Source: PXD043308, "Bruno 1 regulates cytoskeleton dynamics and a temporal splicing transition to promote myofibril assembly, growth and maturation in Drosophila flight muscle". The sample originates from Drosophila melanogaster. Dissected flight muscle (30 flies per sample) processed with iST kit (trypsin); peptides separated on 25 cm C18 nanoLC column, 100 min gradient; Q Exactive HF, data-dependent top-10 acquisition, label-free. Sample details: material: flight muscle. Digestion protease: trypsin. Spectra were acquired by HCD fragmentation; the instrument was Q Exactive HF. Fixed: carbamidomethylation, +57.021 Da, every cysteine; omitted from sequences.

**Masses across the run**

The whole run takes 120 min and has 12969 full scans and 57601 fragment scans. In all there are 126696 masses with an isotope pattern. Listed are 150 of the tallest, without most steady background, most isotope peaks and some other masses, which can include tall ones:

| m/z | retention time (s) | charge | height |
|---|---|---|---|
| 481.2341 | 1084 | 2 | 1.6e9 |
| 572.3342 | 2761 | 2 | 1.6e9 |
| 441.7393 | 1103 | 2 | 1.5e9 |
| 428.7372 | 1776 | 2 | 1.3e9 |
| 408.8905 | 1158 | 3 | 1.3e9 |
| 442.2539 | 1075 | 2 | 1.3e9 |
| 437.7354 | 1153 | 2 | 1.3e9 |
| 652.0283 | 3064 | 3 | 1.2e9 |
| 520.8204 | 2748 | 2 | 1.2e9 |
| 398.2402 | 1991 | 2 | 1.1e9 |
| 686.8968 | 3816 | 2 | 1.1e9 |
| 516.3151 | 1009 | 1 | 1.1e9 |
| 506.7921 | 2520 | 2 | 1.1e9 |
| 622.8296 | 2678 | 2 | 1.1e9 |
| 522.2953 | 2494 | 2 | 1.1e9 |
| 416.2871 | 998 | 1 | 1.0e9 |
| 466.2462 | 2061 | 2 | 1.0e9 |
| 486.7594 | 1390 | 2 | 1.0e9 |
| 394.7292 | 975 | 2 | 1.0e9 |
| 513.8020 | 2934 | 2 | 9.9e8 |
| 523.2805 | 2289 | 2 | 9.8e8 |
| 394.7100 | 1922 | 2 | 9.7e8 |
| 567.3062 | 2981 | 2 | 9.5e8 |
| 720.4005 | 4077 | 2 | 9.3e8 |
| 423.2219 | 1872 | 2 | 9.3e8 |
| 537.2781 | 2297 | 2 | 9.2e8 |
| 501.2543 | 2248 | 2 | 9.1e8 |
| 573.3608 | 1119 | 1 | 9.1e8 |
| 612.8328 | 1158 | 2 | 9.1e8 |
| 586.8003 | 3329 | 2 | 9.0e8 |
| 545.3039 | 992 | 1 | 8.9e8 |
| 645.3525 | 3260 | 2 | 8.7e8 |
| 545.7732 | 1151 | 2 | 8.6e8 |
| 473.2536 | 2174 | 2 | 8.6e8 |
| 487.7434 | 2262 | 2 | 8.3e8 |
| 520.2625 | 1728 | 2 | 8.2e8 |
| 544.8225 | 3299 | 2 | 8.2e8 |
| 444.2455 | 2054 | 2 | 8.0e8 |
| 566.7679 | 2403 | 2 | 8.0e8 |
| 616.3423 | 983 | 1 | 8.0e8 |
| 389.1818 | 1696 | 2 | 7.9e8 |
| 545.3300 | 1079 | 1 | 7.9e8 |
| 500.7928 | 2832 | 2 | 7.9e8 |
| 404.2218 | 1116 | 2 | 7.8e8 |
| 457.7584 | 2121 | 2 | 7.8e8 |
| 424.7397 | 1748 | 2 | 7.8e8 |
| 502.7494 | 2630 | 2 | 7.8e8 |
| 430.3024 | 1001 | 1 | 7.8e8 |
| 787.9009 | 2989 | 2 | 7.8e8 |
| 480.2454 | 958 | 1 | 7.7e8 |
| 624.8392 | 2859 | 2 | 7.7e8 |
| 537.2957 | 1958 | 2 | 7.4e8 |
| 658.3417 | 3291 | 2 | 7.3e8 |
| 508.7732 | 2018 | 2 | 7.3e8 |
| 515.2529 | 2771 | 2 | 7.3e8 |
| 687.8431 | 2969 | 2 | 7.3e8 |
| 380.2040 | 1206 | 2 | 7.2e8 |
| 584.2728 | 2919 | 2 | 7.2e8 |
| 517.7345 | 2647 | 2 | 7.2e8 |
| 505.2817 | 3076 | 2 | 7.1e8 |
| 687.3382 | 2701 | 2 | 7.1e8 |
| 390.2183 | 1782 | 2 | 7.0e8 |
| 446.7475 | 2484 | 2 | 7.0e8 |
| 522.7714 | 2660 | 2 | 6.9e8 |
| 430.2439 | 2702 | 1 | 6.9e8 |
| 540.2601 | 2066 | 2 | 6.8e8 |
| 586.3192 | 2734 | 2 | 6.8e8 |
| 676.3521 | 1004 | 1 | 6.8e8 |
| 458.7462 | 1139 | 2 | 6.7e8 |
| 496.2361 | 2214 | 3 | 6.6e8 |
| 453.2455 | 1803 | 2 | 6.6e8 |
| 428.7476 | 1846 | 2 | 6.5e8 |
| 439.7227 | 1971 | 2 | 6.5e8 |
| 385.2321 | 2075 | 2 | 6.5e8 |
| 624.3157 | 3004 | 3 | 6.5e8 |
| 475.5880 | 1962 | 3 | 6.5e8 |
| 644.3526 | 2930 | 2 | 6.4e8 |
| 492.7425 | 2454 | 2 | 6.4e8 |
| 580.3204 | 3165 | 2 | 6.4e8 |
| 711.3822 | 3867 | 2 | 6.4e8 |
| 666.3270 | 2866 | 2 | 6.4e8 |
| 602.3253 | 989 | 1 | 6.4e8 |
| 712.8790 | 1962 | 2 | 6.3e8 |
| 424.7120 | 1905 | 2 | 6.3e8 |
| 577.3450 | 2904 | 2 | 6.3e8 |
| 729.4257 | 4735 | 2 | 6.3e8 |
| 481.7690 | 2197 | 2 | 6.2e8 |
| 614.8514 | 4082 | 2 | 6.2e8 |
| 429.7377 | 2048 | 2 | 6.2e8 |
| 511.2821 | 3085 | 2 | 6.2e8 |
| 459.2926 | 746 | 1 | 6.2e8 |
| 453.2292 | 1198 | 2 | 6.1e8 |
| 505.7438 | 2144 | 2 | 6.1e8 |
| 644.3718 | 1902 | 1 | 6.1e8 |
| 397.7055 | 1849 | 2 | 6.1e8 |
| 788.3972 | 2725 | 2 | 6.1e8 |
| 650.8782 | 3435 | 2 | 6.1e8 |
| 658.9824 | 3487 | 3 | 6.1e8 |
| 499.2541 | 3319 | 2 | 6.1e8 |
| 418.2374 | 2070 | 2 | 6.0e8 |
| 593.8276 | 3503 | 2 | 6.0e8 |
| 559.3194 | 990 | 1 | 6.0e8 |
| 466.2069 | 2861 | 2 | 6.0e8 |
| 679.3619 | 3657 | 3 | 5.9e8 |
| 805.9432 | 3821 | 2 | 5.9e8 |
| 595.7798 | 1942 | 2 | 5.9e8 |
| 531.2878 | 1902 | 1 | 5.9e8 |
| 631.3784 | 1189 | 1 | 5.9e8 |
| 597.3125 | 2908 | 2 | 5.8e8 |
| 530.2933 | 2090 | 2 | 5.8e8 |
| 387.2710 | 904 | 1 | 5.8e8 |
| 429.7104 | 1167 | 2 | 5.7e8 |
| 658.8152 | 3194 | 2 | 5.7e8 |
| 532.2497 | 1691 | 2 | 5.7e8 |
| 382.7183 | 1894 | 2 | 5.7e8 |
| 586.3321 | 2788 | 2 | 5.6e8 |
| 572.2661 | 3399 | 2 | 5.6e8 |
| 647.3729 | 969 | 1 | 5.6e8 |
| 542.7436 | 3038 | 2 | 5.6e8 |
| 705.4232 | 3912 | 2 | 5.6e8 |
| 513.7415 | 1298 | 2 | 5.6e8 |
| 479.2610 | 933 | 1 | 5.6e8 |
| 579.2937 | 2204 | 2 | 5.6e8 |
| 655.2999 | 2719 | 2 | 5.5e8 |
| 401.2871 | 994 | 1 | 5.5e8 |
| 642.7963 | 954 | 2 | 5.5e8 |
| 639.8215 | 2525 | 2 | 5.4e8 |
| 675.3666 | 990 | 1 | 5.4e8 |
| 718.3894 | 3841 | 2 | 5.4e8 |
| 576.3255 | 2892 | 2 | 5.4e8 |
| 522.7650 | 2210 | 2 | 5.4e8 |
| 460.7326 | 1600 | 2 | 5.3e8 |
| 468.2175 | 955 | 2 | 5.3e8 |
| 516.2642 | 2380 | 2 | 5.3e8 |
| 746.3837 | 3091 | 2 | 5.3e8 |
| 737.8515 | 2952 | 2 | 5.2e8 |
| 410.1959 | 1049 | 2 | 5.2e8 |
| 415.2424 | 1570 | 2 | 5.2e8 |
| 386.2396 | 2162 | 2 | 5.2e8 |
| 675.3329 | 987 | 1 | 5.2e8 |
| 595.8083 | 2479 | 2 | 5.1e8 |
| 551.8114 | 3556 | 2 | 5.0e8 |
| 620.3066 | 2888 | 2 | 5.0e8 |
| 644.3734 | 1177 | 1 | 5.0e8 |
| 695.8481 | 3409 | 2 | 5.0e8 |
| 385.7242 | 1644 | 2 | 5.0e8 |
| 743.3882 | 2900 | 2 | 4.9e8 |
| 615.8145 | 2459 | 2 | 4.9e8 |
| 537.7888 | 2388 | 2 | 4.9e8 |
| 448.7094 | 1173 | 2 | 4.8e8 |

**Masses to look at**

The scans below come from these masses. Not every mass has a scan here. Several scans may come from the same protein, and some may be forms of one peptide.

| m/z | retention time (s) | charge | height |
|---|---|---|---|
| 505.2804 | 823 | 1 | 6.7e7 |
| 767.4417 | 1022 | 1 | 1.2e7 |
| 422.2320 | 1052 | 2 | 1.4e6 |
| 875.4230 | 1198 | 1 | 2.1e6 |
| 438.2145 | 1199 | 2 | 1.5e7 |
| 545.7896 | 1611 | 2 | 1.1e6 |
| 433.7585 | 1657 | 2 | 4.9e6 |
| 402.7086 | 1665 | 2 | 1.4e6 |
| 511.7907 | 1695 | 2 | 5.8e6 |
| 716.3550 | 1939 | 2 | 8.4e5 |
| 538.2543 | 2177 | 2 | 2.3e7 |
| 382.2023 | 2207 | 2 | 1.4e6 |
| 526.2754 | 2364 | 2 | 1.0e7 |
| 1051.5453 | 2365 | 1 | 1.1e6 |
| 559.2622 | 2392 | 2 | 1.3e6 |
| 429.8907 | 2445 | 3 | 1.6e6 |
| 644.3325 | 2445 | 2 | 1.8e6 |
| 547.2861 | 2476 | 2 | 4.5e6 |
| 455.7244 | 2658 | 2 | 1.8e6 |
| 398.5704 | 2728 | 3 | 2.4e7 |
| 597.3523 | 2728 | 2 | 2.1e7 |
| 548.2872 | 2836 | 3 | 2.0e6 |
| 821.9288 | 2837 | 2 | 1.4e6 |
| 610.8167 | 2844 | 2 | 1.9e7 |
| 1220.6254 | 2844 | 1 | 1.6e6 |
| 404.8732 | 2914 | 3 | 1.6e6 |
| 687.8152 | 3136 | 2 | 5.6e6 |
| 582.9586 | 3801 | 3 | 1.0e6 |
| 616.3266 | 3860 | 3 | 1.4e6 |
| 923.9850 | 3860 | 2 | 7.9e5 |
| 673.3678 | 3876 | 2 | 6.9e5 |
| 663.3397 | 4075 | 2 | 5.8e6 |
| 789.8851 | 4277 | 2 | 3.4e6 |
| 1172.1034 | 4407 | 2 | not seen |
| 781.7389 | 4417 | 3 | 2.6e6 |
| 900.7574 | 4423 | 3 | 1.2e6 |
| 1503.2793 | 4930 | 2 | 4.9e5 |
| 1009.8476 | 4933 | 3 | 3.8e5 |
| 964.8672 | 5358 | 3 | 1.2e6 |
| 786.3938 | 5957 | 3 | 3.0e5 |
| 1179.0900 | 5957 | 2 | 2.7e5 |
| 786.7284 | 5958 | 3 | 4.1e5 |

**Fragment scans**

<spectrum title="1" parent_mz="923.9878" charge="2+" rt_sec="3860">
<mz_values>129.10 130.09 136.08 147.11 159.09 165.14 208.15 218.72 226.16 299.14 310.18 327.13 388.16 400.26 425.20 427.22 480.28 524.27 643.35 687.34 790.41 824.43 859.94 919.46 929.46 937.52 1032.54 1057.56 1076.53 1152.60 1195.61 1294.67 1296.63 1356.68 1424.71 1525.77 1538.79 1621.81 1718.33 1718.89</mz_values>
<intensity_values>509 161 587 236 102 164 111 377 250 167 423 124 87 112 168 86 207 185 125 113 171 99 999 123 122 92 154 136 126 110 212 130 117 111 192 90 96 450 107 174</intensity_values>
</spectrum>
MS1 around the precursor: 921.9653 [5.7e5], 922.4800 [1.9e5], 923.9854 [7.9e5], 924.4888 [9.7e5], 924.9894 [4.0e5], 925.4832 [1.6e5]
Labelled peaks: y1+ (147.11), y2+ (310.18), y4+ (480.28), y5+ (643.35), y6+ (790.41), y7+ (919.46), y8+ (1032.54), y9+ (1195.61), y10+ (1294.67), y13+ (1621.81), y14+ (1718.89), y14++ (859.94), b2+ (226.16), b9+ (1057.56), b12+ (1424.71), y1-H2O+ (129.10), y1-NH3+ (130.09), b2-H2O+ (208.15), int(PPTE) (425.20), int(PTEV) (427.22), int(PPTEV) (524.27), int(PPTEVY) (687.34), immonium Y (136.08)
Rank 1: KPPTEVYLEFYGLYK
How sure: firm
Protein: Acyl-CoA binding protein 5 (Acbp5, Q9VSP9)

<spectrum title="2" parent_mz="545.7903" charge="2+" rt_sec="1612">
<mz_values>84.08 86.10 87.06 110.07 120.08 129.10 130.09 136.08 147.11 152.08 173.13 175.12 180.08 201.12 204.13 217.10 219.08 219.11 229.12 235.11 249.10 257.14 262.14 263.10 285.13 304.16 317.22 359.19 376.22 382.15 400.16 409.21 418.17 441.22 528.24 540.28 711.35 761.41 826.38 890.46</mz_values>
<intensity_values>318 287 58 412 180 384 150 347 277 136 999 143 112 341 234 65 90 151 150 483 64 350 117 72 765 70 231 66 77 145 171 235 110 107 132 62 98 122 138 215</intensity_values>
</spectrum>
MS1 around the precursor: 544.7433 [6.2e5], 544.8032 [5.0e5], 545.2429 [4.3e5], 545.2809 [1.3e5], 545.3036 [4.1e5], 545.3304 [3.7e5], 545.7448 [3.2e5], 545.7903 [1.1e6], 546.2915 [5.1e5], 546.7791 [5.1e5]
Labelled peaks: y1+ (147.11), y3+ (376.22), y7+ (761.41), y8+ (890.46), b2+ (201.12), y1-H2O+ (129.10), y1-NH3+ (130.09), y3-NH3+ (359.19), a2+ (173.13), immonium K-NH3 (84.08), immonium L/I (86.10), immonium N (87.06)
Rank 1: SIEANTVQTK
How sure: fair
Protein: Embryonic polarity protein dorsal (dl, P15330), if the peptide is right

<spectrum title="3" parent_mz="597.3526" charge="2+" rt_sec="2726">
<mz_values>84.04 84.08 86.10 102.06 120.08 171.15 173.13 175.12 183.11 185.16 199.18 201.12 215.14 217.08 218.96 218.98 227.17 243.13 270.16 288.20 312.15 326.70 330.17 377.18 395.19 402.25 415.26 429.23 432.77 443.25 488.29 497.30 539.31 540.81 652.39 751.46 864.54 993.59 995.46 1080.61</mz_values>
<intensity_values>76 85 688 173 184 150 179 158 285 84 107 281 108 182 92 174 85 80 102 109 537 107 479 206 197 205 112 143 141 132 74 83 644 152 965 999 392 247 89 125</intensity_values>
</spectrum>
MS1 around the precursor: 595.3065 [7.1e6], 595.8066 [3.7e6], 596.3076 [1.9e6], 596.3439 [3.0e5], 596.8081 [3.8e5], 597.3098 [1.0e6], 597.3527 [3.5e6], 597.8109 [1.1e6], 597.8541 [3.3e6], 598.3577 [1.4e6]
Labelled peaks: y1+ (175.12), y2+ (288.20), y3+ (402.25), y4+ (539.31), y5+ (652.39), y5++ (326.70), y6+ (751.46), y7+ (864.54), y7++ (432.77), y8+ (993.59), y8++ (497.30), y9+ (1080.61), y9++ (540.81), b2+ (201.12), b3+ (330.17), b4+ (443.25), y8-H2O++ (488.29), b2-H2O+ (183.11), b3-H2O+ (312.15), a2+ (173.13), a4+ (415.26), int(EI-CO) (215.14), int(SE) (217.08), int(EI) (243.13), int(SEIV) (429.23), immonium E-H2O (84.04), immonium L/I (86.10), immonium E (102.06)
Rank 1: LSEIVLHNLR
How sure: firm
Protein: Fat-body protein 1 (Fbp1, Q04691)

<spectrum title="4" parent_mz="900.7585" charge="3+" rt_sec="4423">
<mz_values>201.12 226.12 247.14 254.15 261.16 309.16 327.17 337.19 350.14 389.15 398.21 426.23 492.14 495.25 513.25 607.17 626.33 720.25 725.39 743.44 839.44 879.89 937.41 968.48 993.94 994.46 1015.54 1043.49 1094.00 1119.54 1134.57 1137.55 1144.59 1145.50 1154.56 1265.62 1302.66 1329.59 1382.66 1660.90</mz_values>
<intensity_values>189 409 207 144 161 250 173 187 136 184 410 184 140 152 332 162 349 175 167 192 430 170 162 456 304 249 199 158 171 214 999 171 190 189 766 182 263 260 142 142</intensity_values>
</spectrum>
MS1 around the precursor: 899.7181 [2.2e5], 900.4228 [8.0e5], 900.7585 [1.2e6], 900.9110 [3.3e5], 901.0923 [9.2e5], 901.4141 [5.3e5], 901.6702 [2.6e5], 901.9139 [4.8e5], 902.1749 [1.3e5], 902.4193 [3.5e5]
Labelled peaks: y2+ (261.16), y3+ (398.21), y4+ (513.25), y5+ (626.33), y6+ (725.39), y7+ (839.44), y8+ (968.48), y9+ (1154.56), y11+ (1382.66), y14++ (879.89), y15++ (937.41), y16++ (993.94), y17++ (1043.49), y18++ (1094.00), b2+ (201.12), y9-NH3+ (1137.55), b5-H2O+ (495.25), int(PQ) (226.12), int(PQT-H2O) (309.16), int(PQT) (327.17), int(PQTV) (426.23), int(DSCE) (492.14)
Rank 1: LSSPQTVIDSCEDIWENVLDHNK picked at isotope +1
How sure: good
Protein: Mitochondrial chaperone BCS1 (CG4908, Q1EHJ2)

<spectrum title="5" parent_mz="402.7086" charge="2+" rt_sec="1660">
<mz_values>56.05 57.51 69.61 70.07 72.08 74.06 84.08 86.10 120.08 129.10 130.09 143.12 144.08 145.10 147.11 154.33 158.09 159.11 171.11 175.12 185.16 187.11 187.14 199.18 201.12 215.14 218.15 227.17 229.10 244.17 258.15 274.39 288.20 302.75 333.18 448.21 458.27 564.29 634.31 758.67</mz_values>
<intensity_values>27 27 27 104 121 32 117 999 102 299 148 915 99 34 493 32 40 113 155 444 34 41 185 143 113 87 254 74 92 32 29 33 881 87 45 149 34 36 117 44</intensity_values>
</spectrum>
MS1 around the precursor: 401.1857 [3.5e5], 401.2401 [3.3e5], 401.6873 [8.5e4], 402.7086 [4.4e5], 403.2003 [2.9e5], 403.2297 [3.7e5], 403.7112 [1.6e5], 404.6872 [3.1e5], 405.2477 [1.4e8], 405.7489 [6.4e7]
Labelled peaks: y1+ (147.11), y2+ (218.15), y3+ (333.18), y4+ (448.21), y6+ (634.31), b2+ (171.11), b3+ (258.15), y1-H2O+ (129.10), y1-NH3+ (130.09), y2-NH3+ (201.12), a2+ (143.12), int(SV-CO) (159.11), int(SV) (187.11), immonium V (72.08), immonium K-NH3 (84.08), immonium L/I (86.10)
Rank 1: GLSVDDAK
How sure: firm
Protein: Acyl-CoA binding protein 5 (Acbp5, Q9VSP9)

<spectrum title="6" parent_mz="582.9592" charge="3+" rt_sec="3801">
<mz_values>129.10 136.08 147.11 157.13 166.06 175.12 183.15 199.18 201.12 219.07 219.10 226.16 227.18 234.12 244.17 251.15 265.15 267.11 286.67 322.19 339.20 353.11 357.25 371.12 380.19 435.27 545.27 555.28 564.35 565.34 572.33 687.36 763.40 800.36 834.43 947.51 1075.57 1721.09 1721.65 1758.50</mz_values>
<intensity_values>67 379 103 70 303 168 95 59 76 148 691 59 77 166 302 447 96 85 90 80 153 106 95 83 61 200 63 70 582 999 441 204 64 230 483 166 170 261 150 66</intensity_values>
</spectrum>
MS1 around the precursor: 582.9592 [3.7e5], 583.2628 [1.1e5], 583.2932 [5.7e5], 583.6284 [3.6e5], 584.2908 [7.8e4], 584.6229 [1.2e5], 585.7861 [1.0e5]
Labelled peaks: y1+ (175.12), y2+ (322.19), y3+ (435.27), y4+ (572.33), y4++ (286.67), y5+ (687.36), y6+ (834.43), y7+ (947.51), y9+ (1075.57), y13+++ (545.27), b2+ (251.15), b3+ (380.19), b7+ (800.36), immonium Y (136.08)
Rank 1: IHEEYGAIFDHLFR
How sure: firm
Protein: Protein still life, isoform SIF type 1 (sif, P91621)

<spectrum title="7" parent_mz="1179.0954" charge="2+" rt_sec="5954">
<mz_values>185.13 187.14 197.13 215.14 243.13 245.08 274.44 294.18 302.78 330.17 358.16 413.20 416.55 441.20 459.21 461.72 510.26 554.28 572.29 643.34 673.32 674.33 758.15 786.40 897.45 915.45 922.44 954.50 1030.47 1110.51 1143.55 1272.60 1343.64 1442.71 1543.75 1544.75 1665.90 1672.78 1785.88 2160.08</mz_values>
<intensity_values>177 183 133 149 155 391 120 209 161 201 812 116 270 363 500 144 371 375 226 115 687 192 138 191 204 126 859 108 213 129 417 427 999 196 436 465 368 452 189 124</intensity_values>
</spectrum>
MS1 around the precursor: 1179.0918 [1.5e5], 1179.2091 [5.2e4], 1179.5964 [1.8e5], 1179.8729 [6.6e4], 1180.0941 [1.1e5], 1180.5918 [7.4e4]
Labelled peaks: y2+ (294.18), y4+ (510.26), y5+ (673.32), y6+ (786.40), y7+ (915.45), y8+ (1030.47), y9+ (1143.55), y10+ (1272.60), y11+ (1343.64), y13+ (1543.75), y14+ (1672.78), y15+ (1785.88), b2+ (215.14), b3+ (330.17), b4+ (459.21), b5+ (572.29), b13+ (1442.71), b2-H2O+ (197.13), b4-H2O+ (441.20), b5-H2O+ (554.28), b8-H2O+ (897.45), a2+ (187.14), int(EL) (243.13), int(DE) (245.08), int(LDE) (358.16), y13+ isotope (1544.75)
Rank 1: TLDELLETVAELDEIYTDFK
How sure: good
Protein: Embryonic polarity protein dorsal (dl, P15330)

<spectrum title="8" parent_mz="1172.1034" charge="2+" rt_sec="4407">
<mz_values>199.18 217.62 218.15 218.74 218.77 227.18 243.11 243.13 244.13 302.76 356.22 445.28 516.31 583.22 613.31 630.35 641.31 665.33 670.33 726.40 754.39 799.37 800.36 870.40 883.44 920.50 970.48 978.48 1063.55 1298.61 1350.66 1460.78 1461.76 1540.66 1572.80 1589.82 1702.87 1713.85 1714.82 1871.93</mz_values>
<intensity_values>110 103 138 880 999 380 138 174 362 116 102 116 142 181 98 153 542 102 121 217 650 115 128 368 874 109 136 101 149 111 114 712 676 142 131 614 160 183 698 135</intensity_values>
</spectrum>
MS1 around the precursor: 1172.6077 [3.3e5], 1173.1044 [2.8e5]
Labelled peaks: y2+ (218.15), y4+ (445.28), y5+ (516.31), y6+ (630.35), y13+ (1460.78), y14+ (1589.82), y15+ (1702.87), b6+ (641.31), b7+ (754.39), b8+ (883.44), b12+ (1350.66), b15+ (1713.85), b19++ (1063.55), y14-NH3+ (1572.80), a6+ (613.31), a7+ (726.40), int(IE) (243.13)
Rank 1: FAGIDHIEPEIQSYINANLAK
How sure: good
Protein: Ferritin light chain (Fer2LCH, Q9VA83)

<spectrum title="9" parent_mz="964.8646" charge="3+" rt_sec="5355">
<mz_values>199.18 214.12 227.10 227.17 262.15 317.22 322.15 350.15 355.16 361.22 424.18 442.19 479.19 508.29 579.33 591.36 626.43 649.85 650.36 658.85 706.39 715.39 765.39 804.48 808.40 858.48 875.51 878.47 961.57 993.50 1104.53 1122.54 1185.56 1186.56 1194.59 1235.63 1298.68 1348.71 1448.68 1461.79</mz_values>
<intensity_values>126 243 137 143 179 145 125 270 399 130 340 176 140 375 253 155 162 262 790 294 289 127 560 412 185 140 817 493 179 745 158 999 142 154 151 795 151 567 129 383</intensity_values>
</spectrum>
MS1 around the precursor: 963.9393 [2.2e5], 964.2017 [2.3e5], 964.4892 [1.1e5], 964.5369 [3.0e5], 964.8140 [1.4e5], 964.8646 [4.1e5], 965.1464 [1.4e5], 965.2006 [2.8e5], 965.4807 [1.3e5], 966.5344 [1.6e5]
Labelled peaks: y2+ (262.15), y3+ (361.22), y4+ (508.29), y5+ (579.33), y6+ (650.36), y7+ (765.39), y8+ (878.47), y9+ (993.50), y10+ (1122.54), y11+ (1235.63), y12+ (1348.71), y13+ (1461.79), b5+ (591.36), b7+ (804.48), b8+ (875.51), b12++ (658.85), b13++ (715.39), y10-H2O+ (1104.53), b8-NH3+ (858.48), b12-H2O+ (1298.68), b12-H2O++ (649.85), b13-H2O++ (706.39), int(LL-CO) (199.18), int(NV) (214.12), int(PE) (227.10), int(LL) (227.17), int(PEQ) (355.16), int(PEQS) (442.19)
Rank 1: LNHLLNVAPEQSIILLEDIDAAFVSR picked at isotope +2
How sure: firm
Protein: Mitochondrial chaperone BCS1 (CG4908, Q1EHJ2)

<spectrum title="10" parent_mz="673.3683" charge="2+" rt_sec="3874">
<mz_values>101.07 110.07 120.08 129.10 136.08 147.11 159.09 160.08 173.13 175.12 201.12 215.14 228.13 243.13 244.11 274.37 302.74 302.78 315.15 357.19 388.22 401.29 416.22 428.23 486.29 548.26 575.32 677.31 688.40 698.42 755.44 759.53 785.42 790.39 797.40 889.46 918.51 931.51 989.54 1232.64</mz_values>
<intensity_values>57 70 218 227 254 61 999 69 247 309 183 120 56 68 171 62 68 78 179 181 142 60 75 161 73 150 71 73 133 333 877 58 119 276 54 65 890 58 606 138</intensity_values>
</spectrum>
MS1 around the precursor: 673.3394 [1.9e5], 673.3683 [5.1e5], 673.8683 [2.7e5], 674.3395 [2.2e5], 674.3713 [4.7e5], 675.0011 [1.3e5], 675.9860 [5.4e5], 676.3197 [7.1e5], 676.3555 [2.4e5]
Labelled peaks: y1+ (175.12), y3+ (401.29), y6+ (698.42), y7+ (755.44), y8+ (918.51), y9+ (989.54), y11+ (1232.64), b3+ (357.19), b4+ (428.23), int(EL-CO) (215.14), int(EL) (243.13), int(GW) (244.11), int(GWA) (315.15), immonium Y (136.08), immonium W (159.09)
Rank 1: IGWAYGPAELIR
How sure: firm
Protein: FI04487p (Kyat, Q8SXC2)

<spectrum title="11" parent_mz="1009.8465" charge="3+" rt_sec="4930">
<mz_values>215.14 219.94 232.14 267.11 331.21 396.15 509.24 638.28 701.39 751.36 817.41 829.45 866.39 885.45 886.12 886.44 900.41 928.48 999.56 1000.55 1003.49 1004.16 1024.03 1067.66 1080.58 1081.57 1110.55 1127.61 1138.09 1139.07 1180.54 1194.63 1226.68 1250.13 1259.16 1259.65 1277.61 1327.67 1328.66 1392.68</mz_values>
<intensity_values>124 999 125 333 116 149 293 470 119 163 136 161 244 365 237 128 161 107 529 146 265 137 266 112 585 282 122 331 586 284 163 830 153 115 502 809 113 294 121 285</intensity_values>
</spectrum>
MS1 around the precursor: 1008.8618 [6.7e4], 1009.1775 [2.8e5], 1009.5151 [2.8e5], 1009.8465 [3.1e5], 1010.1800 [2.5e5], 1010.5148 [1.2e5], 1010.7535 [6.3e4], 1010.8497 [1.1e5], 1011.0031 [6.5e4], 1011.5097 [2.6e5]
Labelled peaks: y2+ (232.14), y3+ (331.21), y6+ (701.39), y7+ (829.45), y9+ (999.56), y10+ (1127.61), y11+ (1226.68), y19++ (1081.57), y20++ (1139.07), y23++ (1328.66), b4+ (509.24), b5+ (638.28), b6+ (751.36), b7+ (866.39), b10+ (1180.54), b12+ (1392.68), a2+ (215.14), precursor-NH3+++ (1004.16), int(EEH) (396.15)
Rank 1: IEEHELDLSNLVEQQVQGIQQEIVGR plus an aluminium ion in place of three protons (+23.958 Da), site not determined
How sure: good
Protein: Fat-body protein 1 (Fbp1, Q04691)

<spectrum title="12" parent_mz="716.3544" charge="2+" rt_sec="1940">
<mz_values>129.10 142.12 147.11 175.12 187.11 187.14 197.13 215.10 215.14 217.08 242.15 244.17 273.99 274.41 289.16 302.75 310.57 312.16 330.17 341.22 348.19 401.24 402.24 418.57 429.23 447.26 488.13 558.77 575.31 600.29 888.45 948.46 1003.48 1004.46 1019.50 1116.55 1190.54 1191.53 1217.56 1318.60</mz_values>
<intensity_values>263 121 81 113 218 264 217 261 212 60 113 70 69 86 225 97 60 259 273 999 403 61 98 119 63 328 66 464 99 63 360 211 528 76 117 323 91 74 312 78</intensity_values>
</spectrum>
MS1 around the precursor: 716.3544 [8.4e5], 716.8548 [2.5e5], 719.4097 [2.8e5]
Labelled peaks: y1+ (147.11), y4+ (348.19), y5+ (447.26), y6+ (575.31), y9+ (888.45), y10+ (1003.48), y12+ (1217.56), y13+ (1318.60), b2+ (215.14), b3+ (330.17), b4+ (429.23), y1-H2O+ (129.10), y2-NH3+ (187.11), y12-H2O++ (600.29), b2-H2O+ (197.13), b3-H2O+ (312.16), a2+ (187.14), a4+ (401.24), int(DV) (215.10), int(TD) (217.08)
Rank 1: ITDVDGQQQVGSGK
How sure: firm
Protein: Protein still life, isoform SIF type 1 (sif, P91621)

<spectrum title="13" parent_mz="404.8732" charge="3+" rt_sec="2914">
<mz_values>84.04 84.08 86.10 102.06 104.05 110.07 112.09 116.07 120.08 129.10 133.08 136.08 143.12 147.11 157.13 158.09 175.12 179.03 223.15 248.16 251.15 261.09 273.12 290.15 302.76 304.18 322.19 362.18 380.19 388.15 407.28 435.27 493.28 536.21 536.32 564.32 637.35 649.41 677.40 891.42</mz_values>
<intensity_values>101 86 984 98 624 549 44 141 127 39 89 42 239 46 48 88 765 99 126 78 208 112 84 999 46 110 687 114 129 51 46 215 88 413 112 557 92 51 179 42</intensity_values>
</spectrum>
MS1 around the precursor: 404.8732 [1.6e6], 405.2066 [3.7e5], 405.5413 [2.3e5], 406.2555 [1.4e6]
Labelled peaks: y1+ (175.12), y2+ (322.19), y3+ (435.27), y4+ (564.32), b7+ (891.42), y1-NH3+ (158.09), y2-H2O+ (304.18), immonium E-H2O (84.04), immonium L/I (86.10), immonium E (102.06), immonium R-NH3 (112.09), immonium F (120.08), immonium Y (136.08)
Rank 1: YVDRDELFR
How sure: good
Protein: RING-type E3 ubiquitin transferase (CG11414, Q8IGT4)

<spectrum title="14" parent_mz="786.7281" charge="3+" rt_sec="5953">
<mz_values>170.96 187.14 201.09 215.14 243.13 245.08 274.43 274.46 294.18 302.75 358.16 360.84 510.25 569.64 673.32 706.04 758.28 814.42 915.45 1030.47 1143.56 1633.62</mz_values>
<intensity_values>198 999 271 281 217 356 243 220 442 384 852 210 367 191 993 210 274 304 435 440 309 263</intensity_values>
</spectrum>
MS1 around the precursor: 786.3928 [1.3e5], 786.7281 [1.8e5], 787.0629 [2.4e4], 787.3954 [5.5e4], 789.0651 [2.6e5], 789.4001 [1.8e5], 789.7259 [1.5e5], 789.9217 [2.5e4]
Labelled peaks: y2+ (294.18), y4+ (510.25), y5+ (673.32), y7+ (915.45), y8+ (1030.47), y9+ (1143.56), b2+ (215.14), b7+ (814.42), a2+ (187.14), int(AE) (201.09), int(EL) (243.13), int(DE) (245.08), int(LDE) (358.16)
Rank 1: TLDELLETVAELDEIYTDFK picked at isotope +1
How sure: good
Protein: Embryonic polarity protein dorsal (dl, P15330)

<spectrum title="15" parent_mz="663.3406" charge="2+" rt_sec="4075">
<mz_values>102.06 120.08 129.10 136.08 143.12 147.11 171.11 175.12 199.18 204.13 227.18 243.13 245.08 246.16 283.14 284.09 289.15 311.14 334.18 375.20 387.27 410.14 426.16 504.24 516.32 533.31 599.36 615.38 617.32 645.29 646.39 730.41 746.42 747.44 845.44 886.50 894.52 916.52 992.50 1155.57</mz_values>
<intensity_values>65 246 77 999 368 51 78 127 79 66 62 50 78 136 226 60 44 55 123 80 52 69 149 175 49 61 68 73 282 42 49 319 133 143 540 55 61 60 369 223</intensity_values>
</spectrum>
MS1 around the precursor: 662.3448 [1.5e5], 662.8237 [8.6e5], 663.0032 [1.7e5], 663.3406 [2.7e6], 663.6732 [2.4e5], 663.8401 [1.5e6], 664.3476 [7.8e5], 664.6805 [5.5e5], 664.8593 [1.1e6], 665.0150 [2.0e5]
Labelled peaks: y1+ (175.12), y2+ (246.16), y3+ (375.20), y4+ (504.24), y5+ (617.32), y6+ (730.41), y7+ (845.44), y8+ (992.50), y9+ (1155.57), b2+ (171.11), b3+ (334.18), a2+ (143.12), int(IL-CO) (199.18), int(IL) (227.18), int(LE) (243.13), int(YF-CO) (283.14), int(YF) (311.14), int(YFD) (426.16), immonium E (102.06), immonium F (120.08), immonium Y (136.08)
Rank 1: GIYFDILEEAR
How sure: firm
Protein: Mitochondrial chaperone BCS1 (CG4908, Q1EHJ2)

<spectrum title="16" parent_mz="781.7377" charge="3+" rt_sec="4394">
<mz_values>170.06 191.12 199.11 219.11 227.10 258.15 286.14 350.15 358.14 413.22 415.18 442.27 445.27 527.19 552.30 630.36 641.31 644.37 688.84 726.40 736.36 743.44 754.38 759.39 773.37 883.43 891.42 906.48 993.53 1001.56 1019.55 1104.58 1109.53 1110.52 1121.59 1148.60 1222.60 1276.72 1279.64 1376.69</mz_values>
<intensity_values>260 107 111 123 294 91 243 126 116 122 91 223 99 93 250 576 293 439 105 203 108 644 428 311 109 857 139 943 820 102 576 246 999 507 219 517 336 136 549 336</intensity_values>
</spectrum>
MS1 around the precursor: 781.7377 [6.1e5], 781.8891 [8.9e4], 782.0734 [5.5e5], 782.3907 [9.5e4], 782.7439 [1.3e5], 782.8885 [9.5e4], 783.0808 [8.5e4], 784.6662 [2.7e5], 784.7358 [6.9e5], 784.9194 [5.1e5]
The same neutral mass as scan 8, in a different charge state and at about the same time. Recurring here: scan 8's b6+, b7+, b8+, y4+ and y6+.
Labelled peaks: y4+ (445.27), y6+ (630.36), y7+ (743.44), y9+ (993.53), y10+ (1121.59), b2+ (219.11), b6+ (641.31), b7+ (754.38), b8+ (883.43), b10+ (1109.53), b11+ (1222.60), y7-NH3+ (726.40), y10-NH3+ (1104.58), y10-H2O++ (552.30), a2+ (191.12), int(EP-CO) (199.11), int(EP) (227.10), int(GID) (286.14), int(INAN) (413.22)
Rank 1: FAGIDHIEPEIQSYINANLAK
How sure: firm
Protein: Ferritin light chain (Fer2LCH, Q9VA83)

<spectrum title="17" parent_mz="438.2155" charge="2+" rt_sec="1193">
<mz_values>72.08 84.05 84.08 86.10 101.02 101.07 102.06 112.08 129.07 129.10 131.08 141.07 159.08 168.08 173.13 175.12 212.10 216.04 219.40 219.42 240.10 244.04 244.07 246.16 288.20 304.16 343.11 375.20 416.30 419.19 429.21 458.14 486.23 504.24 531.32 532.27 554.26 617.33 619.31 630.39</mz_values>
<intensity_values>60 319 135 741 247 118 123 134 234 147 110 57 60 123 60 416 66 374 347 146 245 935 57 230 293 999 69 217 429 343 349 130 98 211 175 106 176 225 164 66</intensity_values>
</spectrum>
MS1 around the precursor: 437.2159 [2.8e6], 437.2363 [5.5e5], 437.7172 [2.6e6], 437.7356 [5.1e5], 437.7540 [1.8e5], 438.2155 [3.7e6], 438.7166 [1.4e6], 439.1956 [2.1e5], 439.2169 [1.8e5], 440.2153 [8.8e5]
Labelled peaks: y1+ (175.12), y2+ (304.16), y3+ (419.19), y5+ (619.31), b2-H2O+ (168.08), b3-NH3+ (240.10), b6-H2O+ (554.26), a1+ (101.07), precursor-H2O++ (429.21), immonium E-H2O (84.05), immonium L/I (86.10), immonium E (102.06)
Rank 1: QGASLDER
How sure: firm
Protein: Fat-body protein 1 (Fbp1, Q04691)

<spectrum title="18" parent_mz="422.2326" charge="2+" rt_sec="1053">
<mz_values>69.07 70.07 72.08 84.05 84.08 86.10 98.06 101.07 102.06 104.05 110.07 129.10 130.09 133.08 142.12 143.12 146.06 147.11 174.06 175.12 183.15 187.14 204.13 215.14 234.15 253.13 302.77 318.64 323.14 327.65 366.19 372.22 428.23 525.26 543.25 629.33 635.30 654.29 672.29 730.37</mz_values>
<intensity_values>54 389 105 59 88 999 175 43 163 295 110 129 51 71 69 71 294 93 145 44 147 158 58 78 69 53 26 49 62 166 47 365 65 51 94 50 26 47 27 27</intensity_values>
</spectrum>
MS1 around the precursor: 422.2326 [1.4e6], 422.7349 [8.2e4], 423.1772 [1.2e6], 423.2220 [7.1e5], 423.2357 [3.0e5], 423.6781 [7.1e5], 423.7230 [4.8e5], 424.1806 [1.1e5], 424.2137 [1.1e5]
Labelled peaks: y1+ (147.11), y2+ (204.13), y4+ (372.22), y6+ (629.33), y7+ (730.37), b2+ (215.14), y1-H2O+ (129.10), y1-NH3+ (130.09), a2+ (187.14), immonium P (70.07), immonium E-H2O (84.05), immonium K-NH3 (84.08), immonium L/I (86.10), immonium Q (101.07), immonium E (102.06)
Rank 1: ITEQPAGK
How sure: fair
Protein: Embryonic polarity protein dorsal (dl, P15330), if the peptide is right

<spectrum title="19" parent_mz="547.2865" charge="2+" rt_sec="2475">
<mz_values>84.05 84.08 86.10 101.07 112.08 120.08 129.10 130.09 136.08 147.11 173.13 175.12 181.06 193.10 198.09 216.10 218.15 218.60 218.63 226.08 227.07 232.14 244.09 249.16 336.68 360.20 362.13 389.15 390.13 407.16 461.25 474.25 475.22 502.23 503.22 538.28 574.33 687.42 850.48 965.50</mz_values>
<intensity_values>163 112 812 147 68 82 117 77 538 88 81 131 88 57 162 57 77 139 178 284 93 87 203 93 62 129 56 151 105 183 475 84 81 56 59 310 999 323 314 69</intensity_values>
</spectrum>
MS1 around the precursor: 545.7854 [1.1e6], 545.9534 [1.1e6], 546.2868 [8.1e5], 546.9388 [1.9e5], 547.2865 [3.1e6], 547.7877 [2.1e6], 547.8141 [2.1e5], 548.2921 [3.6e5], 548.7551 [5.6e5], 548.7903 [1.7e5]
Labelled peaks: y1+ (175.12), y2+ (232.14), y3+ (360.20), y4+ (461.25), y5+ (574.33), y6+ (687.42), y7+ (850.48), y8+ (965.50), b2+ (244.09), b3+ (407.16), y8-H2O++ (474.25), b2-H2O+ (226.08), b2-NH3+ (227.07), b3-H2O+ (389.15), b3-NH3+ (390.13), b4-H2O+ (502.23), b4-NH3+ (503.22), a1+ (101.07), a2+ (216.10), precursor-H2O++ (538.28), immonium Q-NH3 (84.05), immonium L/I (86.10), immonium Y (136.08)
Rank 1: QDYILTQGR
How sure: firm
Protein: Fat-body protein 1 (Fbp1, Q04691)

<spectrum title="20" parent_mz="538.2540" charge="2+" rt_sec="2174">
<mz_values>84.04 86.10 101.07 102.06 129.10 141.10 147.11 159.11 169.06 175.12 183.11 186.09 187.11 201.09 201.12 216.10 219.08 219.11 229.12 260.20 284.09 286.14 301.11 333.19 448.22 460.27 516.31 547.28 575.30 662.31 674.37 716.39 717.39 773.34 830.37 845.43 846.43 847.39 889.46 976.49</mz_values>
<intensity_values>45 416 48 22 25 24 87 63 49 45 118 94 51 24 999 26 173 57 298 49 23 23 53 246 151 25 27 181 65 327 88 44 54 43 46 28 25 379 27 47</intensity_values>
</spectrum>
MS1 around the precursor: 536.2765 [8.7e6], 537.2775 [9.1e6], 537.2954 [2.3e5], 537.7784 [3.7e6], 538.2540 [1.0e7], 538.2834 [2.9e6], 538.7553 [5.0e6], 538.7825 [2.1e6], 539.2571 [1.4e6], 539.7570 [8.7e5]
Labelled peaks: y1+ (175.12), y3+ (333.19), y4+ (448.22), y5+ (547.28), y6+ (662.31), y8+ (847.39), b2+ (229.12), b3+ (286.14), y7-NH3+ (773.34), y8-NH3+ (830.37), a2+ (201.12), int(GQ) (186.09), int(GQD) (301.11), immonium Q-NH3 (84.04), immonium L/I (86.10), immonium Q (101.07)
Rank 1: DLGQDVDTGR
How sure: firm
Protein: Fat-body protein 1 (Fbp1, Q04691)
Likely also present: VSSQVDAEIK [z=2] - y1+ (147.11), b2+ (187.11), y2+ (260.20), y4+ (460.27), y5+ (575.30), y6+ (674.37), y8+ (889.46), y9+ (976.49)

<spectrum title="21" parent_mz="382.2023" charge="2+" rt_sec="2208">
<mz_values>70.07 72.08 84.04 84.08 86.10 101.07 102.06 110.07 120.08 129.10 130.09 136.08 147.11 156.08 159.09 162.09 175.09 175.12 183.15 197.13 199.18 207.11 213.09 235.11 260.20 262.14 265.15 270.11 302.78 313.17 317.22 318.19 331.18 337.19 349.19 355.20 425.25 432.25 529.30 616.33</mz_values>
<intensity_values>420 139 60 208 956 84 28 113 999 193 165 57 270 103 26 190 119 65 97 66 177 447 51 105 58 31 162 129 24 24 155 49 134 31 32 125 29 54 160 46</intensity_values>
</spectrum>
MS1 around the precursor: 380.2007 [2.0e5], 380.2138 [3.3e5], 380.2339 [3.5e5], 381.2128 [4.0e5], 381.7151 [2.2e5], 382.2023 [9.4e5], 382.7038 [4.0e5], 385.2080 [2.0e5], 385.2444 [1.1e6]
Labelled peaks: y1+ (147.11), y2+ (260.20), y3+ (317.22), y4+ (432.25), y5+ (529.30), y5++ (265.15), y6+ (616.33), b2+ (235.11), y1-H2O+ (129.10), y1-NH3+ (130.09), a2+ (207.11), int(PD) (213.09), int(PDG) (270.11), immonium P (70.07), immonium K-NH3 (84.08), immonium L/I (86.10), immonium F (120.08)
Rank 1: FSPDGLK
How sure: firm
Protein: WD repeat-containing protein 26 homolog (CG7611, Q7K0L4)

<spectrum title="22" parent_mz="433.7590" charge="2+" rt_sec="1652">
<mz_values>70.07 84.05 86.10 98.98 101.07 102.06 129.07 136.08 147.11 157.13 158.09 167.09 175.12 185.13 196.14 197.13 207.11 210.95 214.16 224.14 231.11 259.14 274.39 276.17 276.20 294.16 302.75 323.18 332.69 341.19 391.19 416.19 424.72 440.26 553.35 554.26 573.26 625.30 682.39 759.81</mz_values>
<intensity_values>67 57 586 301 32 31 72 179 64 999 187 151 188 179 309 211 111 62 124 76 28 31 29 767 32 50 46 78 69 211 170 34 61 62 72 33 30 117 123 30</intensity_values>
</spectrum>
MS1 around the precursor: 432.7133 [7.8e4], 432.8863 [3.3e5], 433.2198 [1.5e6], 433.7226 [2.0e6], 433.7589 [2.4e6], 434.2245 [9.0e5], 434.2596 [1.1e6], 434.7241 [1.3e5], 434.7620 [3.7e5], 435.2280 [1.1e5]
Labelled peaks: -
Rank 1: none found

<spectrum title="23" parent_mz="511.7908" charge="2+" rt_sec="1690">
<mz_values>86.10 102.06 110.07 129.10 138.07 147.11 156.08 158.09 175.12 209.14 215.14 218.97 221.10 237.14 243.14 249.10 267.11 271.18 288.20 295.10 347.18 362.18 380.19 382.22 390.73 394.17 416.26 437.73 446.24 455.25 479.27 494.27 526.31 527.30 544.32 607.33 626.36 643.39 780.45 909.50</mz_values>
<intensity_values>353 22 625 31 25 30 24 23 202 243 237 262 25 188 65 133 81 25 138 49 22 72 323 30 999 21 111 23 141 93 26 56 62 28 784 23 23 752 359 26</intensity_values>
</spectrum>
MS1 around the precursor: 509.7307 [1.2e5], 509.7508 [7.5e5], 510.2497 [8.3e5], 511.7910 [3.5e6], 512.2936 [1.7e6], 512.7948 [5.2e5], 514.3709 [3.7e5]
Labelled peaks: y1+ (175.12), y2+ (288.20), y3+ (416.26), y4+ (544.32), y5+ (643.39), y6+ (780.45), y6++ (390.73), y7+ (909.50), y7++ (455.25), b2+ (243.14), b3+ (380.19), b4+ (479.27), b5+ (607.33), y1-NH3+ (158.09), y2-NH3+ (271.18), y4-H2O+ (526.31), y4-NH3+ (527.30), y5-NH3+ (626.36), y6-NH3++ (382.22), y7-H2O++ (446.24), b3-H2O+ (362.18), a2+ (215.14), int(HV-CO) (209.14), int(HV) (237.14), int(EH-H2O) (249.10), int(EH) (267.11), immonium L/I (86.10), immonium E (102.06), immonium H (110.07)
Rank 1: LEHVQQLR
How sure: firm
Protein: Fat-body protein 1 (Fbp1, Q04691)

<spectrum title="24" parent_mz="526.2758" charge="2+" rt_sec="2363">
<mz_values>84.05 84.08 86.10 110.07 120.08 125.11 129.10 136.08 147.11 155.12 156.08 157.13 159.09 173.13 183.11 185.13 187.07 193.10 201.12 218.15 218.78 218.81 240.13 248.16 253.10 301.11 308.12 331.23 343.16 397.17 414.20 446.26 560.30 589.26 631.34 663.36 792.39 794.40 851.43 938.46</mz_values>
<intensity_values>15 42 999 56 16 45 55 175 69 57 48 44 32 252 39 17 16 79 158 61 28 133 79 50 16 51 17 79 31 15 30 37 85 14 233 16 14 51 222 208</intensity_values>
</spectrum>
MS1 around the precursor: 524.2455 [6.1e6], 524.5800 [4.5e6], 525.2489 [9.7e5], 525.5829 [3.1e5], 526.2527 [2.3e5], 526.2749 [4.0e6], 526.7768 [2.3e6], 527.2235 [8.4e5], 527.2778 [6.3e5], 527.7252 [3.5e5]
Labelled peaks: y1+ (147.11), y2+ (218.15), y3+ (331.23), y4+ (446.26), y5+ (560.30), y6+ (631.34), y7+ (794.40), y8+ (851.43), y9+ (938.46), b2+ (201.12), y1-H2O+ (129.10), b2-H2O+ (183.11), b3-H2O+ (240.13), b6-NH3+ (589.26), a2+ (173.13), int(LA-CO) (157.13), int(LA) (185.13), int(AND) (301.11), int(SGY) (308.12), int(NDL) (343.16), int(ANDL) (414.20), immonium K-NH3 (84.08), immonium L/I (86.10), immonium Y (136.08)
Rank 1: LSGYANDLAK
How sure: firm
Protein: Ferritin light chain (Fer2LCH, Q9VA83)

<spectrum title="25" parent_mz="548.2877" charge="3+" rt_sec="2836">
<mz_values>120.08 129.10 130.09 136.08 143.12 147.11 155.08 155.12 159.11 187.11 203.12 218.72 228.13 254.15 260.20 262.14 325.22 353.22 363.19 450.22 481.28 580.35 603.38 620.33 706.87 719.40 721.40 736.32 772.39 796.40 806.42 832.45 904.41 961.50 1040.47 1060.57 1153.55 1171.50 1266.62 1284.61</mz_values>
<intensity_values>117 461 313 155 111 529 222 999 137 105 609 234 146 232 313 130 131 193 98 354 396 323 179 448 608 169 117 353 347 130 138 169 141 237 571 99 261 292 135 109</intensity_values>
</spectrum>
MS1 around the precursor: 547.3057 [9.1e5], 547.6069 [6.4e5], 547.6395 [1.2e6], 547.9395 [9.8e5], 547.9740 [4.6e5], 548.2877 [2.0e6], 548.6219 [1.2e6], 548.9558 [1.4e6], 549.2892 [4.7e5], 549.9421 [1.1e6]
Labelled peaks: y1+ (147.11), y2+ (260.20), y12++ (706.87), y13++ (772.39), y1-H2O+ (129.10), y1-NH3+ (130.09), a2+ (203.12)
Rank 1: VMGERPIQDEDILK
How sure: good
Protein: Fat-body protein 1 (Fbp1, Q04691)
Likely also present: KYDDVDVSVAVSTDK [z=3] - y2+ (262.14), y3+ (363.19), y4+ (450.22), y6+ (620.33), b6+ (736.32), y8+ (806.42)

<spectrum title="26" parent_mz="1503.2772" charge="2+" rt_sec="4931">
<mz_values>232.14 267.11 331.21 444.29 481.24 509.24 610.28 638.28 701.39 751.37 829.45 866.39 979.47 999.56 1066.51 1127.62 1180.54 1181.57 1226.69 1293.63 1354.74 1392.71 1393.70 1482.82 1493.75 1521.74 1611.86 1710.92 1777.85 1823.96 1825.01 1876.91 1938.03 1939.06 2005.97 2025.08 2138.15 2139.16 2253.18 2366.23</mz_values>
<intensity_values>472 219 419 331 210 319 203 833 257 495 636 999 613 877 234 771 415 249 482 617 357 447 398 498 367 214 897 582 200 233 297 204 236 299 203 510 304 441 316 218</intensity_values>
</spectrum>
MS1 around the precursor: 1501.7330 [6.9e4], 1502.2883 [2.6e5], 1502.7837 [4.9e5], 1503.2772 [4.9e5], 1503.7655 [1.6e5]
Labelled peaks: y2+ (232.14), y3+ (331.21), y4+ (444.29), y6+ (701.39), y7+ (829.45), y9+ (999.56), y10+ (1127.62), y11+ (1226.69), y12+ (1354.74), y13+ (1482.82), y14+ (1611.86), y15+ (1710.92), y17+ (1938.03), y18+ (2025.08), y19+ (2138.15), y20+ (2253.18), y21+ (2366.23), b4+ (509.24), b5+ (638.28), b6+ (751.37), b7+ (866.39), b8+ (979.47), b9+ (1066.51), b10+ (1180.54), b11+ (1293.63), b12+ (1392.71), b13+ (1521.74), b15+ (1777.85), b16+ (1876.91), a4+ (481.24), a5+ (610.28), precursor-NH3++ (1493.75), int(EH) (267.11), y19+ isotope (2139.16)
Rank 1: IEEHELDLSNLVEQQVQGIQQEIVGR picked at isotope +2
How sure: firm
Protein: Fat-body protein 1 (Fbp1, Q04691)

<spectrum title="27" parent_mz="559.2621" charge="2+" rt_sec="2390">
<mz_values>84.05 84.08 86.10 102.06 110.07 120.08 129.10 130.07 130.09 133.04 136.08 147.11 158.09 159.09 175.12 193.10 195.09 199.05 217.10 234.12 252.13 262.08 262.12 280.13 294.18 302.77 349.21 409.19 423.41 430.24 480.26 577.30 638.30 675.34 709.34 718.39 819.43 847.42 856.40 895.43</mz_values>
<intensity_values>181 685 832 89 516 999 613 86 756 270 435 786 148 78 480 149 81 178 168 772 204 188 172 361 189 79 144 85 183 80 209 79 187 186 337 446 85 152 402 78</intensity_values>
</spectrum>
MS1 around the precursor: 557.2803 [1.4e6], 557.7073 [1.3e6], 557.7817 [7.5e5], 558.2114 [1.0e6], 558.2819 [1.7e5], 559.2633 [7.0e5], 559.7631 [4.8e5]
Labelled peaks: y1+ (147.11), y3+ (349.21), y6+ (638.30), y7+ (709.34), y8+ (856.40), b2+ (262.12), b3+ (409.19), y1-H2O+ (129.10), y1-NH3+ (130.09), a2+ (234.12), immonium K-NH3 (84.08), immonium F (120.08)
Rank 1: NFFASSDTTK
How sure: firm
Protein: Mitochondrial chaperone BCS1 (CG4908, Q1EHJ2)

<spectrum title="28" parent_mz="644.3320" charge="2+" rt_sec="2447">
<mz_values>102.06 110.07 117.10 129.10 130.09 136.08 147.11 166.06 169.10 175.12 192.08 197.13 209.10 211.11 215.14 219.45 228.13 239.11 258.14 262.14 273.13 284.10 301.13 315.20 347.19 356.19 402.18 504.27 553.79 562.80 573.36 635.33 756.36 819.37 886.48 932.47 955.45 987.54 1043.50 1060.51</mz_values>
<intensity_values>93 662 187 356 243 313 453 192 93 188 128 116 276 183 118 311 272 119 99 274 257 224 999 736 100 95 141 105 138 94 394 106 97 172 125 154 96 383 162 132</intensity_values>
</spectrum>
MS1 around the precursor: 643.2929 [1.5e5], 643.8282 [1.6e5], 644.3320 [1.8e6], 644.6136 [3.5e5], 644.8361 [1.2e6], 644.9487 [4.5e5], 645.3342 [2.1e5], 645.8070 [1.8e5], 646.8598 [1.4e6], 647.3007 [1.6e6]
Labelled peaks: y1+ (147.11), y3+ (315.20), y8+ (886.48), y9+ (987.54), y10++ (562.80), b2+ (301.13), b3+ (402.18), y1-H2O+ (129.10), y1-NH3+ (130.09), y10-H2O++ (553.79), b8-H2O+ (955.45), a2+ (273.13), precursor-H2O++ (635.33), int(PA) (169.10), int(TL-H2O) (197.13), int(TL) (215.14), int(HT) (239.11), immonium E (102.06), immonium H (110.07), immonium Y (136.08)
Rank 1: YHTLDITEPAK
How sure: firm
Protein: Embryonic polarity protein dorsal (dl, P15330)

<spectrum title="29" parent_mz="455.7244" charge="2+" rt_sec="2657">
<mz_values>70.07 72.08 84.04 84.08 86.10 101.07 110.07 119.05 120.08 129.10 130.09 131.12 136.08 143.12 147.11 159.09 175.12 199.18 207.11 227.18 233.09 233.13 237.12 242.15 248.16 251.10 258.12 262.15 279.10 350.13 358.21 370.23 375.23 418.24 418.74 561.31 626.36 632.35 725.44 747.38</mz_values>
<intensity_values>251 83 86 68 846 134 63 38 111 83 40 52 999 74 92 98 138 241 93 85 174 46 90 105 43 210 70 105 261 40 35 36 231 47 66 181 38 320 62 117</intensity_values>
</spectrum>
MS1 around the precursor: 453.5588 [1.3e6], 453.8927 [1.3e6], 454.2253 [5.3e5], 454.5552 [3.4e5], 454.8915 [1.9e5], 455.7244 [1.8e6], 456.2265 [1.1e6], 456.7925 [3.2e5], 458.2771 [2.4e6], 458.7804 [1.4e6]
Labelled peaks: y1+ (175.12), y2+ (262.15), y3+ (375.23), y4+ (561.31), y5+ (632.35), y6+ (747.38), b2+ (279.10), b3+ (350.13), y3-NH3+ (358.21), a2+ (251.10), int(AW) (258.12), immonium L/I (86.10), immonium Y (136.08), immonium W (159.09)
Rank 1: YDAWLSR
How sure: firm
Protein: Acyl-CoA binding protein 5 (Acbp5, Q9VSP9)

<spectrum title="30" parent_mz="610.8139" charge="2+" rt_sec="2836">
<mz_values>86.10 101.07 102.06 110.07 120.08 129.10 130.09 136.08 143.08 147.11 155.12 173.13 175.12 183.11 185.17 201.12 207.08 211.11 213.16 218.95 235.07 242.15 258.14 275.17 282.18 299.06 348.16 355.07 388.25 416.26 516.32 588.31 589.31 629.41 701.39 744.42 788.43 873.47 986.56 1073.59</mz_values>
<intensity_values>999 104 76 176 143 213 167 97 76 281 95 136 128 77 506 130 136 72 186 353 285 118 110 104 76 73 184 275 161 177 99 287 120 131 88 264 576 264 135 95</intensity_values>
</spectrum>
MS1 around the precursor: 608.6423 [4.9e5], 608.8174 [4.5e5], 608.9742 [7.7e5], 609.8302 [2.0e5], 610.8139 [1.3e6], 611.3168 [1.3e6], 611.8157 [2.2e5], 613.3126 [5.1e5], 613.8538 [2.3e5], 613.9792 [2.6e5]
Labelled peaks: y1+ (147.11), y2+ (275.17), y3+ (388.25), y4+ (516.32), y5+ (629.41), y6+ (744.42), y7+ (873.47), y8+ (986.56), y9+ (1073.59), b2+ (235.07), b3+ (348.16), y1-H2O+ (129.10), y1-NH3+ (130.09), y2-NH3+ (258.14), a2+ (207.08), int(SL-CO) (173.13), int(SL-H2O) (183.11), int(SL) (201.12), int(LQ) (242.15), immonium L/I (86.10), immonium Q (101.07), immonium E (102.06)
Rank 1: M(ox)SLEDLQLQK
How sure: firm
Protein: Fat-body protein 1 (Fbp1, Q04691)

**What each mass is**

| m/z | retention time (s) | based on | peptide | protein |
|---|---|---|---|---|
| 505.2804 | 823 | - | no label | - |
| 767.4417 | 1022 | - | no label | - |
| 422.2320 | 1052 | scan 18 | ITEQPAGK (uncertain) | dl, if the peptide is right |
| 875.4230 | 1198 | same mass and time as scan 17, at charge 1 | QGASLDER | Fbp1 |
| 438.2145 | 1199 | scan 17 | QGASLDER | Fbp1 |
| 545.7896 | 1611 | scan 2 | SIEANTVQTK (uncertain) | dl, if the peptide is right |
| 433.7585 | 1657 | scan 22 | no label | - |
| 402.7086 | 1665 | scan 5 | GLSVDDAK | Acbp5 |
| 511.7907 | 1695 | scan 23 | LEHVQQLR | Fbp1 |
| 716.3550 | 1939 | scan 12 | ITDVDGQQQVGSGK | sif |
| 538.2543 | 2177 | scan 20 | DLGQDVDTGR | Fbp1 |
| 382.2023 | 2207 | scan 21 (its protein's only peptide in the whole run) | FSPDGLK | CG7611 (rests on one peptide) |
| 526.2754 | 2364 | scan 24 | LSGYANDLAK | Fer2LCH |
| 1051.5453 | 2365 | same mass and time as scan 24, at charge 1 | LSGYANDLAK | Fer2LCH |
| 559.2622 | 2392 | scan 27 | NFFASSDTTK | Mitochondrial chaperone BCS1 (Q1EHJ2) |
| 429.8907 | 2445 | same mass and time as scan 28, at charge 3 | YHTLDITEPAK | dl |
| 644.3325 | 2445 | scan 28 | YHTLDITEPAK | dl |
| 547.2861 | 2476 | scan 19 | QDYILTQGR | Fbp1 |
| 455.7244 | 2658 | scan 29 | YDAWLSR | Acbp5 |
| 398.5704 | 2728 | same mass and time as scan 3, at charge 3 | LSEIVLHNLR | Fbp1 |
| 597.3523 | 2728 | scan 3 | LSEIVLHNLR | Fbp1 |
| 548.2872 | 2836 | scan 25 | VMGERPIQDEDILK | Fbp1 |
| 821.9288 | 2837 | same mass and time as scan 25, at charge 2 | VMGERPIQDEDILK | Fbp1 |
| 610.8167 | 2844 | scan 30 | M(ox)SLEDLQLQK | Fbp1 |
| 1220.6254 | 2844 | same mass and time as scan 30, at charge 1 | M(ox)SLEDLQLQK | Fbp1 |
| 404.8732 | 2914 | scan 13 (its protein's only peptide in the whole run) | YVDRDELFR | RING-type E3 ubiquitin transferase (Q8IGT4) (rests on one peptide) |
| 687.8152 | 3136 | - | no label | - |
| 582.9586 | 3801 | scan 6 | IHEEYGAIFDHLFR | sif |
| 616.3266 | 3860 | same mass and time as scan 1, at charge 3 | KPPTEVYLEFYGLYK | Acbp5 |
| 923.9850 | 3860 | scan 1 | KPPTEVYLEFYGLYK | Acbp5 |
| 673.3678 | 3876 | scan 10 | IGWAYGPAELIR | Kyat |
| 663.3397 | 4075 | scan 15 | GIYFDILEEAR | Mitochondrial chaperone BCS1 (Q1EHJ2) |
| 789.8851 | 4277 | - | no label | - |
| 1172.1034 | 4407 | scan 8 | FAGIDHIEPEIQSYINANLAK | Fer2LCH |
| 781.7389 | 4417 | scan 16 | FAGIDHIEPEIQSYINANLAK | Fer2LCH |
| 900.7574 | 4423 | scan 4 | LSSPQTVIDSCEDIWENVLDHNK picked at isotope +1 | Mitochondrial chaperone BCS1 (Q1EHJ2) |
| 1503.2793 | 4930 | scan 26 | IEEHELDLSNLVEQQVQGIQQEIVGR picked at isotope +2 | Fbp1 |
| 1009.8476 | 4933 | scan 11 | IEEHELDLSNLVEQQVQGIQQEIVGR + an aluminium ion in place of three protons (+23.958 Da) (site open) | Fbp1 |
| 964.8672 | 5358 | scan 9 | LNHLLNVAPEQSIILLEDIDAAFVSR picked at isotope +2 | Mitochondrial chaperone BCS1 (Q1EHJ2) |
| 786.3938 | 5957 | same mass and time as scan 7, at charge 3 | TLDELLETVAELDEIYTDFK | dl |
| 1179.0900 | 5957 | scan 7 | TLDELLETVAELDEIYTDFK | dl |
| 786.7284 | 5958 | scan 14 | TLDELLETVAELDEIYTDFK picked at isotope +1 | dl |

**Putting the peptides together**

- Scans 1, 5 and 29: 3 peptides of Acyl-CoA binding protein 5 (Acbp5, Q9VSP9). These scans cover residues 17-31, 52-58 and 60-67 of its 82 residues.
- Scans 3, 11, 17, 19, 20, 23, 25, 26 and 30: 8 peptides of Fat-body protein 1 (Fbp1, Q04691). These scans cover residues 33-42, 106-113, 314-323, 465-473, 533-546, 614-623, 805-830 and 869-876 of its 1029 residues.
- Scans 4, 9, 15 and 27: 4 peptides of Mitochondrial chaperone BCS1 (CG4908, Q1EHJ2). These scans cover residues 146-156, 267-292, 368-377 and 406-428 of its 437 residues.
- Scans 6 and 12: 2 peptides of Protein still life, isoform SIF type 1 (sif, P91621). These scans cover residues 220-233 and 1633-1646 of its 2072 residues.
- Scans 7, 14 and 28: 2 peptides of Embryonic polarity protein dorsal (dl, P15330). These scans cover residues 293-303 and 571-590 of its 999 residues. Scans 2 and 18 may belong here too.
- Scans 8, 16 and 24: 2 peptides of Ferritin light chain (Fer2LCH, Q9VA83). These scans cover residues 48-68 and 197-206 of its 227 residues.